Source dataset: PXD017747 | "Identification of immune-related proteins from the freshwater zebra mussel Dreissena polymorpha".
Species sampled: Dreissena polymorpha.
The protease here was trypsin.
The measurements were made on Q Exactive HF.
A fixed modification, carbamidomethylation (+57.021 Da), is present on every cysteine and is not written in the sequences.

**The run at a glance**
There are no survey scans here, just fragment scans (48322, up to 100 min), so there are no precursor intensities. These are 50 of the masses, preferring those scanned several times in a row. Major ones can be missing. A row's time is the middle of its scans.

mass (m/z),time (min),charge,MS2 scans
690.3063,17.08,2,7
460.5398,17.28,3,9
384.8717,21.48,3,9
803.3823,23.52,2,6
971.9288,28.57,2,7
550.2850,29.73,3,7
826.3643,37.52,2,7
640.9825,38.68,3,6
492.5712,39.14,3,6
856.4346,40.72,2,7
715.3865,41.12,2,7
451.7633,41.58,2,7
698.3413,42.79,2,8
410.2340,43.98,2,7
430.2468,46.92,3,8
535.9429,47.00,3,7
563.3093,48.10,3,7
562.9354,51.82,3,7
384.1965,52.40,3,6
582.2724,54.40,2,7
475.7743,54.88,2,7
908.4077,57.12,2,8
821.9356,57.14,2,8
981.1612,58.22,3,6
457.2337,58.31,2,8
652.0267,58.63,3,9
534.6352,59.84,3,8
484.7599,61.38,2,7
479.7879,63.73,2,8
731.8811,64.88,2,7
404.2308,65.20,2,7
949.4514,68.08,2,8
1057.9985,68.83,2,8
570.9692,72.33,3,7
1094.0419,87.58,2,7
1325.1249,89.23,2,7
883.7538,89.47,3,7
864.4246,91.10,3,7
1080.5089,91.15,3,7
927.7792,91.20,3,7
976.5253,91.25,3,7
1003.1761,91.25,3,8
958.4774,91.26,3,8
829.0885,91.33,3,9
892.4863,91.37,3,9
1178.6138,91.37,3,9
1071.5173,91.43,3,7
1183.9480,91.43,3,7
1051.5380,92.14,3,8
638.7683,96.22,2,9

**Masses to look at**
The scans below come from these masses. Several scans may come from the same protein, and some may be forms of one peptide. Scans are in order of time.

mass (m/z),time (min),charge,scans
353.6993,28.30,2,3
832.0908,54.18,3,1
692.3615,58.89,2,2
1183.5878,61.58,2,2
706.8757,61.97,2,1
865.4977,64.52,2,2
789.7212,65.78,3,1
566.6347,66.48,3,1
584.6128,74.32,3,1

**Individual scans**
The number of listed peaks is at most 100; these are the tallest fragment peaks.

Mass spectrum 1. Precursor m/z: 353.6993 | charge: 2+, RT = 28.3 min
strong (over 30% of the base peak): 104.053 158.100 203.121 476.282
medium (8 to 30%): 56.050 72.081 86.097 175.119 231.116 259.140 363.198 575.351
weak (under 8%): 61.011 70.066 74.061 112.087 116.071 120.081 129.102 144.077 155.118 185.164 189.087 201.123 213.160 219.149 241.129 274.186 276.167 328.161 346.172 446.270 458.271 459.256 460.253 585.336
Fragment annotation: -
Interpretation: unassigned

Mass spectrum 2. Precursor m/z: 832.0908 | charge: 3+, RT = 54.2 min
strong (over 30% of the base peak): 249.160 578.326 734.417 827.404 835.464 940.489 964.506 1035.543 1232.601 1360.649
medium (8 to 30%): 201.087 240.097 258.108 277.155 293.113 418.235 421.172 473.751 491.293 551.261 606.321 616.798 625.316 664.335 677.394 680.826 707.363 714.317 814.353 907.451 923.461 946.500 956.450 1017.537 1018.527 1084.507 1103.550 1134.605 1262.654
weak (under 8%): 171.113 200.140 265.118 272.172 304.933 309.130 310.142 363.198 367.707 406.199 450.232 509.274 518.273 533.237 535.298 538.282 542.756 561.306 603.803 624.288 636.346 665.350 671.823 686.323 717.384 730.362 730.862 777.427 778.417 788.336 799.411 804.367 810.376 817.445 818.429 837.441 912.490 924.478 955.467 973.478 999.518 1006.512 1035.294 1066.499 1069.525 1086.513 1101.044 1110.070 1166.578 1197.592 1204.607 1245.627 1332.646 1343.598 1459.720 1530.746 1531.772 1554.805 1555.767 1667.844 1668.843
Fragment annotation:
| m/z | ion |
|---|---|
| 171.113 | int(VA) |
| 201.087 | int(AE) |
| 240.097 | int(EQ-H2O) |
| 249.160 | a2 |
| 258.108 | int(EQ) |
| 265.118 | int(YE-CO) |
| 277.155 | b2 |
| 293.113 | int(YE) |
| 309.130 | int(GNH) |
| 367.707 | y7²⁺ |
| 406.199 | b3 |
| 418.235 | y8²⁺ |
| 421.172 | int(YEQ) |
| 473.751 | y9-H2O²⁺ |
| 491.293 | y4 |
| 509.274 | y10-H2O²⁺ |
| 518.273 | y10²⁺ |
| 561.306 | y5-NH3 |
| 578.326 | y5 |
| 616.798 | b10²⁺ |
| 671.823 | b11-H2O²⁺ |
| 677.394 | y6 |
| 680.826 | b11²⁺ |
| 686.323 | a6 |
| 714.317 | b6 |
| 717.384 | y7-NH3 |
| 730.362 | b12²⁺ |
| 734.417 | y7 |
| 799.411 | a7 |
| 810.376 | b7-NH3 |
| 817.445 | y8-H2O |
| 818.429 | y8-NH3 |
| 827.404 | b7 |
| 835.464 | y8 |
| 912.490 | a8 |
| 923.461 | b8-NH3 |
| 940.489 | b8 |
| 946.500 | y9-H2O |
| 964.506 | y9 |
| 1017.537 | y10-H2O |
| 1018.527 | y10-NH3 |
| 1035.543 | y10 |
| 1086.513 | b9-NH3 |
| 1101.044 | y20-NH3²⁺ |
| 1103.550 | b9 |
| 1134.605 | y11 |
| 1232.601 | b10 |
| 1245.627 | y12-NH3 |
| 1262.654 | y12 |
| 1360.649 | b11 |
| 1459.720 | b12 |
| 1530.746 | b13 |
| 1667.844 | y15 |
| 1668.843 | y15 iso1 |
Interpretation: YLEGNHLIYEQVAETGVSSTRK
Match probability: 0.99
From: Uncharacterized protein (DPMN_194090, A0A9D3Y3I4)

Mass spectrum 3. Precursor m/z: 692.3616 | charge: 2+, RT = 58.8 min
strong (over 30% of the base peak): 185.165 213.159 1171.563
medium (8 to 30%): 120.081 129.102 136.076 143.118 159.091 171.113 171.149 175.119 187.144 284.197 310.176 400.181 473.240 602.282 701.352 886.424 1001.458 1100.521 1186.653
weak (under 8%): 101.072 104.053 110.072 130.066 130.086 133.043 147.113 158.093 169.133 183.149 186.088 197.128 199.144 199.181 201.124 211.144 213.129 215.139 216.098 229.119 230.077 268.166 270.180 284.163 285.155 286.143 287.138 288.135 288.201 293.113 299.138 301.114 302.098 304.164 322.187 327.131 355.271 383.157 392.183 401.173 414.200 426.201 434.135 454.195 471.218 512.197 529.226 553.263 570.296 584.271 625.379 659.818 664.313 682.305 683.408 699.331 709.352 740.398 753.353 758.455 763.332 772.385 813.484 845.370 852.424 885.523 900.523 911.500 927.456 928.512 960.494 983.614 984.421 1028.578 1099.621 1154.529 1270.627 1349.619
Fragment annotation:
| m/z | ion |
|---|---|
| 129.102 | y1-H2O |
| 130.086 | y1-NH3 |
| 136.076 | imm. Y |
| 143.118 | int(VA-CO) |
| 147.113 | y1 |
| 158.093 | int(NA-CO) |
| 171.113 | int(VA) |
| 185.165 | a2 |
| 186.088 | int(NA) |
| 201.124 | int(VE-CO) |
| 213.159 | b2 |
| 229.119 | int(VE) |
| 230.077 | int(DN) |
| 270.180 | int(VAV) |
| 284.197 | b3 |
| 285.155 | int(NAV) |
| 293.113 | int(EY) |
| 301.114 | int(DNA) |
| 310.176 | y2 |
| 392.183 | int(VEY) |
| 400.181 | int(AVDN) |
| 414.200 | int(NAVE) |
| 473.240 | y3 |
| 584.271 | y4-H2O |
| 602.282 | y4 |
| 701.352 | y5 |
| 772.385 | y6 |
| 886.424 | y7 |
| 984.421 | y8-NH3 |
| 1001.458 | y8 |
| 1100.521 | y9 |
| 1154.529 | y10-NH3 |
| 1171.563 | y10 |
| 1270.627 | y11 |
Interpretation: LVAVDNAVEYYK
Match probability: 0.99
From: Uncharacterized protein (DPMN_194090, A0A9D3Y3I4)

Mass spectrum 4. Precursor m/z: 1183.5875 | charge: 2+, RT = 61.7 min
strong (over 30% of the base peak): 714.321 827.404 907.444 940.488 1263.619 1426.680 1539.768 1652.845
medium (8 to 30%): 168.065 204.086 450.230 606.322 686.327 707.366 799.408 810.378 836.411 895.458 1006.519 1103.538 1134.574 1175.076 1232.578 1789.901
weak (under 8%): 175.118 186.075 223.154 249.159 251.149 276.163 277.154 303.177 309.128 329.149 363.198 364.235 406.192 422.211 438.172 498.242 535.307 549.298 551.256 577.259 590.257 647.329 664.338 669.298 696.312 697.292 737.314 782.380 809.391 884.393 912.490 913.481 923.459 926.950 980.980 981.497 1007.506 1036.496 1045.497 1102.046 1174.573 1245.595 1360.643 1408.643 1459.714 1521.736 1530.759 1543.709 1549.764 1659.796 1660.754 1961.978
Against scan 2, the neutral mass is about 128.09 Da lighter. Recurring here: that scan's b6, b7, b8, b9, b10, b11, b12 and b13. Moved by the same mass: scan 2's y4 to 363.198 (y3 here), y5 to 450.230 (y4 here), y6 to 549.298 (y5 here), y7 to 606.322 (y6 here), y8 to 707.366 (y7 here).
Fragment annotation:
| m/z | ion |
|---|---|
| 175.118 | y1 |
| 223.154 | int(HL-CO) |
| 249.159 | a2 |
| 251.149 | int(HL) |
| 276.163 | y2 |
| 277.154 | b2 |
| 309.128 | int(GNH) |
| 363.198 | y3 |
| 364.235 | int(HLI) |
| 406.192 | b3 |
| 422.211 | int(GNHL) |
| 438.172 | int(EGNH) |
| 450.230 | y4 |
| 549.298 | y5 |
| 577.259 | b5 |
| 606.322 | y6 |
| 686.327 | a6 |
| 696.312 | b6-H2O |
| 697.292 | b6-NH3 |
| 707.366 | y7 |
| 714.321 | b6 |
| 799.408 | a7 |
| 809.391 | b7-H2O |
| 810.378 | b7-NH3 |
| 827.404 | b7 |
| 836.411 | y8 |
| 895.458 | y16²⁺ |
| 907.444 | y9 |
| 912.490 | a8 |
| 923.459 | b8-NH3 |
| 940.488 | b8 |
| 980.980 | y18²⁺ |
| 1006.519 | y10 |
| 1036.496 | y19-H2O²⁺ |
| 1045.497 | y19²⁺ |
| 1102.046 | y20²⁺ |
| 1103.538 | b9 |
| 1134.574 | y11 |
| 1174.573 | parent-H2O²⁺ |
| 1175.076 | parent-NH3²⁺ |
| 1232.578 | b10 |
| 1245.595 | y12-H2O |
| 1263.619 | y12 |
| 1360.643 | b11 |
| 1426.680 | y13 |
| 1459.714 | b12 |
| 1521.736 | y14-H2O |
| 1530.759 | b13 |
| 1539.768 | y14 |
| 1652.845 | y15 |
| 1659.796 | b14 |
| 1789.901 | y16 |
Interpretation: YLEGNHLIYEQVAETGVSSTR
Match probability: 0.99
From: Uncharacterized protein (DPMN_194090, A0A9D3Y3I4)

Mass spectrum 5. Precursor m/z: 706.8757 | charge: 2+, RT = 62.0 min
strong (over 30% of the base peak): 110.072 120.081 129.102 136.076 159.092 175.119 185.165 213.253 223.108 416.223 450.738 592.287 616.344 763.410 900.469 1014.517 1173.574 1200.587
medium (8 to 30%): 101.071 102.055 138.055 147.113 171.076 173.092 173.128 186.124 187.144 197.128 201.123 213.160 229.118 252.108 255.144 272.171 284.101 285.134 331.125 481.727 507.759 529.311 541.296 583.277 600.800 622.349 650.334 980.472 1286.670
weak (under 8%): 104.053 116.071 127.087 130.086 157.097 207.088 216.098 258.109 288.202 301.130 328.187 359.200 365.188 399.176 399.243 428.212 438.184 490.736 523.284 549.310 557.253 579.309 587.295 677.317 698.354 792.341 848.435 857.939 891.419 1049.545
Fragment annotation:
| m/z | ion |
|---|---|
| 110.072 | imm. H |
| 120.081 | imm. F |
| 159.092 | imm. W |
| 173.128 | int(SL-CO) |
| 175.119 | y1 |
| 185.165 | a2 |
| 201.123 | int(SL) |
| 213.160 | b2 |
| 252.108 | int(NH) |
| 255.144 | y2-NH3 |
| 272.171 | y2 |
| 285.134 | int(HF) |
| 301.130 | int(WN) |
| 359.200 | y3 |
| 399.176 | int(NHF) |
| 399.243 | b3 |
| 416.223 | y4 |
| 450.738 | y8²⁺ |
| 507.759 | y9²⁺ |
| 529.311 | y5 |
| 592.287 | y10-NH3²⁺ |
| 600.800 | y10²⁺ |
| 616.344 | y6 |
| 622.349 | a5 |
| 650.334 | b5 |
| 698.354 | parent-NH3²⁺ |
| 763.410 | y7 |
| 900.469 | y8 |
| 1014.517 | y9 |
| 1200.587 | y10 |
Interpretation: LVWNHFSLGSPR
Match probability: 0.99
From: Fibrinogen C-terminal domain-containing protein (DPMN_129873, A0A9D4H9W5)

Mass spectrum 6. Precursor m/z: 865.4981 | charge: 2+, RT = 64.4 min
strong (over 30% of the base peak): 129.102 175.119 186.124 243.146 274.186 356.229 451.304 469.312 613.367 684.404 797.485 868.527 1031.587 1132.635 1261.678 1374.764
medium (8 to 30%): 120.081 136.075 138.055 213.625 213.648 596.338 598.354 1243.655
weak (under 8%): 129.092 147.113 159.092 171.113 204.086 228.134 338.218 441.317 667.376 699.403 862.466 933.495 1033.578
Fragment annotation:
| m/z | ion |
|---|---|
| 120.081 | imm. F |
| 129.102 | y1-H2O |
| 147.113 | y1 |
| 228.134 | int(NL) |
| 243.146 | b2 |
| 338.218 | b3-H2O |
| 356.229 | b3 |
| 441.317 | a4 |
| 451.304 | b4-H2O |
| 469.312 | b4 |
| 667.376 | b6-NH3 |
| 684.404 | b6 |
| 797.485 | b7 |
| 933.495 | y8 |
| 1261.678 | y11 |
| 1374.764 | y12 |
Interpretation: KNLLSQIEVGEFPKK
Match probability: 0.85
From: TIR domain-containing protein (DPMN_057607, A0A9D4HC97)

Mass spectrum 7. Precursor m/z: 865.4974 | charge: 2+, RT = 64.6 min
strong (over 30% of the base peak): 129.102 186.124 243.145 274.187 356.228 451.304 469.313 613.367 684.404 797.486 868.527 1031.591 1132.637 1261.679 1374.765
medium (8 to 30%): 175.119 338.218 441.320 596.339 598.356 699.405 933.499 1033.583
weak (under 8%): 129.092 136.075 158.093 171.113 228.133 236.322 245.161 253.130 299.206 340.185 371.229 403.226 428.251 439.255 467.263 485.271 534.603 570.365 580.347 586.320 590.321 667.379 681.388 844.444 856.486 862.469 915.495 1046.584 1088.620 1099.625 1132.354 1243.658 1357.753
The same precursor as scan 6 and at about the same time. The peaks in common include that scan's b2, b3, b4, b6, b7, y8, y11 and y12.
Fragment annotation:
| m/z | ion |
|---|---|
| 129.102 | y1-H2O |
| 228.133 | int(NL) |
| 243.145 | b2 |
| 338.218 | b3-H2O |
| 356.228 | b3 |
| 428.251 | int(NLLS) |
| 441.320 | a4 |
| 451.304 | b4-H2O |
| 469.313 | b4 |
| 667.379 | b6-NH3 |
| 684.404 | b6 |
| 797.486 | b7 |
| 856.486 | parent-H2O²⁺ |
| 915.495 | y8-H2O |
| 933.499 | y8 |
| 1046.584 | y9 |
| 1243.658 | y11-H2O |
| 1261.679 | y11 |
| 1357.753 | y12-NH3 |
| 1374.765 | y12 |
Interpretation: KNLLSQIEVGEFPKK
Match probability: 0.80
From: TIR domain-containing protein (DPMN_057607, A0A9D4HC97), if the peptide is right

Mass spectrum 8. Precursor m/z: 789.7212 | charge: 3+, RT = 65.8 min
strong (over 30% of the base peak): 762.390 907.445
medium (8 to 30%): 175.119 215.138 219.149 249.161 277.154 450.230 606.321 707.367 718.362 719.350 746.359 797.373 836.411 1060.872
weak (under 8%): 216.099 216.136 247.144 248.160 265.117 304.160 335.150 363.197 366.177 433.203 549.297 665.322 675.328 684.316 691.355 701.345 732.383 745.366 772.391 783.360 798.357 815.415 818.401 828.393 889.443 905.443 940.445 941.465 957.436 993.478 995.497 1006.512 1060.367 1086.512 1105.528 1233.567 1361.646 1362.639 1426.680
Relative to scan 4, the neutral mass is about 0.98 Da heavier. The peaks in common include that scan's y4, y5, y6, y7, y8, y9, y10 and y13. Moved by the same mass: scan 4's b7 to 828.393, b8 to 941.465, b10 to 1233.567, b11 to 1361.646.
Fragment annotation:
| m/z | ion |
|---|---|
| 175.119 | y1 |
| 249.161 | a2 |
| 277.154 | b2 |
| 363.197 | y3 |
| 366.177 | int(N(+0.98)HL) |
| 433.203 | y4-NH3 |
| 450.230 | y4 |
| 549.297 | y5 |
| 606.321 | y6 |
| 707.367 | y7 |
| 818.401 | y8-H2O |
| 828.393 | b7 |
| 836.411 | y8 |
| 889.443 | y9-H2O |
| 907.445 | y9 |
| 941.465 | b8 |
| 1006.512 | y10 |
| 1086.512 | b9-H2O |
| 1233.567 | b10 |
| 1361.646 | b11 |
| 1362.639 | b11 iso1 |
| 1426.680 | y13 |
Interpretation: YLEGN(+0.98)HLIYEQVAETGVSSTR
Match probability: 0.90
From: Uncharacterized protein (DPMN_194090, A0A9D3Y3I4)

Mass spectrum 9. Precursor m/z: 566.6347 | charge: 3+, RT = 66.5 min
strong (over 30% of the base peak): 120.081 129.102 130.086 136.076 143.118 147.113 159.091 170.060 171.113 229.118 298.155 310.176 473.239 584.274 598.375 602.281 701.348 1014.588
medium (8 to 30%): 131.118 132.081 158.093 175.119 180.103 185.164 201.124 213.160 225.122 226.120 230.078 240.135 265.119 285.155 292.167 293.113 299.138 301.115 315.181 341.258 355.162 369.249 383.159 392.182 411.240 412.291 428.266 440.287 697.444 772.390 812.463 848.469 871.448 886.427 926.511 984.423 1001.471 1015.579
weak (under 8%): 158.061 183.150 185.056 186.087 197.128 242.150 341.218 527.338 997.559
Compared with scan 3, the neutral mass is about 314.17 Da heavier. Shared peaks include that scan's y1, y2, y3, y4, y5, y6, y7 and y8. Shifted by that mass: scan 3's b2 to 527.338 (b4 here), b3 to 598.375 (b5 here).
Fragment annotation:
| m/z | ion |
|---|---|
| 129.102 | y1-H2O |
| 130.086 | y1-NH3 |
| 136.076 | imm. Y |
| 143.118 | int(VA-CO) |
| 147.113 | y1 |
| 158.093 | b2²⁺ |
| 159.091 | imm. W |
| 171.113 | int(VA) |
| 185.164 | int(LV-CO) |
| 186.087 | int(NA) |
| 201.124 | int(VE-CO) |
| 213.160 | int(LV) |
| 229.118 | int(VE) |
| 230.078 | int(DN) |
| 265.119 | int(EY-CO) |
| 285.155 | int(NAV) |
| 292.167 | y2-H2O |
| 293.113 | int(EY) |
| 298.155 | b2-NH3 |
| 301.115 | int(DNA) |
| 310.176 | y2 |
| 315.181 | b2 |
| 392.182 | int(VEY) |
| 411.240 | b3-NH3 |
| 412.291 | int(KLVA) |
| 428.266 | b3 |
| 473.239 | y3 |
| 527.338 | b4 |
| 584.274 | y4-H2O |
| 598.375 | b5 |
| 602.281 | y4 |
| 697.444 | b6 |
| 701.348 | y5 |
| 772.390 | y6 |
| 812.463 | b7 |
| 886.427 | y7 |
| 926.511 | b8 |
| 984.423 | y8-NH3 |
| 997.559 | b9 |
| 1001.471 | y8 |
Interpretation: WKLVAVDNAVEYYK
Match probability: 0.99
From: Uncharacterized protein (DPMN_194090, A0A9D3Y3I4)

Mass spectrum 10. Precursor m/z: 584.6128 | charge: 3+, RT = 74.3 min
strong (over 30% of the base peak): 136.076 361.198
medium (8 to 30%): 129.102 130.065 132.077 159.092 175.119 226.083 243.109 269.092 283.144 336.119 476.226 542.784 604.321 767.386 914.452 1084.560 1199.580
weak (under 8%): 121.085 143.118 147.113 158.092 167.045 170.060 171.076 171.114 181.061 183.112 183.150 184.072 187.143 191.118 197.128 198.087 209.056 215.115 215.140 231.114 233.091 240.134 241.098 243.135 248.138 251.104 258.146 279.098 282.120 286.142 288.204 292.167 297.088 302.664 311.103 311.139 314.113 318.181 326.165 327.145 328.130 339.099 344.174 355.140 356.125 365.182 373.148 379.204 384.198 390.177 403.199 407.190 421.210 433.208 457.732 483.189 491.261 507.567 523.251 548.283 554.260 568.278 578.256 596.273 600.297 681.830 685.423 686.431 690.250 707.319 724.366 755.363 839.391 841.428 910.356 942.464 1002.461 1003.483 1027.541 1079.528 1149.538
Fragment annotation:
| m/z | ion |
|---|---|
| 136.076 | imm. Y |
| 143.118 | int(GL-CO) |
| 158.092 | y1-NH3 |
| 159.092 | imm. W |
| 171.114 | int(GL) |
| 175.119 | y1 |
| 215.115 | a2 |
| 226.083 | b2-NH3 |
| 243.109 | b2 |
| 251.104 | int(YD-CO) |
| 279.098 | int(YD) |
| 283.144 | int(FY-CO) |
| 286.142 | int(DGL) |
| 292.167 | int(YK) |
| 302.664 | y4²⁺ |
| 311.139 | int(FY) |
| 318.181 | int(GLF) |
| 336.119 | int(YDG) |
| 344.174 | y2-NH3 |
| 361.198 | y2 |
| 373.148 | b3-NH3 |
| 384.198 | y5²⁺ |
| 390.177 | b3 |
| 407.190 | int(YKD) |
| 433.208 | int(DGLF) |
| 457.732 | y6²⁺ |
| 476.226 | y3 |
| 483.189 | int(FYDG) |
| 542.784 | y8²⁺ |
| 554.260 | int(FYKD) |
| 600.297 | y9²⁺ |
| 604.321 | y4 |
| 681.830 | y10²⁺ |
| 755.363 | y11²⁺ |
| 767.386 | y5 |
| 914.452 | y6 |
| 1027.541 | y7 |
| 1084.560 | y8 |
| 1199.580 | y9 |
Interpretation: NQFYDGLFYKDWR
Match probability: 0.99
From: Fibrinogen C-terminal domain-containing protein (DPMN_129873, A0A9D4H9W5)

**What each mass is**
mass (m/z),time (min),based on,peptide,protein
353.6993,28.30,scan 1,unassigned,-
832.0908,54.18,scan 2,YLEGNHLIYEQVAETGVSSTRK,Uncharacterized protein (A0A9D3Y3I4)
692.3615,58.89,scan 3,LVAVDNAVEYYK,Uncharacterized protein (A0A9D3Y3I4)
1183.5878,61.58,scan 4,YLEGNHLIYEQVAETGVSSTR,Uncharacterized protein (A0A9D3Y3I4)
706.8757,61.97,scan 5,LVWNHFSLGSPR,Fibrinogen C-terminal domain-containing protein (A0A9D4H9W5)
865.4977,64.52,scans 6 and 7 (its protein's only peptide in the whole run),KNLLSQIEVGEFPKK,TIR domain-containing protein (A0A9D4HC97) (rests on one peptide)
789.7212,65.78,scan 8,YLEGN(+0.98)HLIYEQVAETGVSSTR,Uncharacterized protein (A0A9D3Y3I4)
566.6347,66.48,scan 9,WKLVAVDNAVEYYK,Uncharacterized protein (A0A9D3Y3I4)
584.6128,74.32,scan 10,NQFYDGLFYKDWR,Fibrinogen C-terminal domain-containing protein (A0A9D4H9W5)

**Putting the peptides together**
- Scans 2, 3, 4, 8 and 9: 4 peptides of Uncharacterized protein (DPMN_194090, A0A9D3Y3I4). These scans cover residues 11-24 and 114-135 of its 139 residues.
- Scans 5 and 10: 2 peptides of Fibrinogen C-terminal domain-containing protein (DPMN_129873, A0A9D4H9W5). These scans cover residues 12-23 and 93-105 of its 121 residues.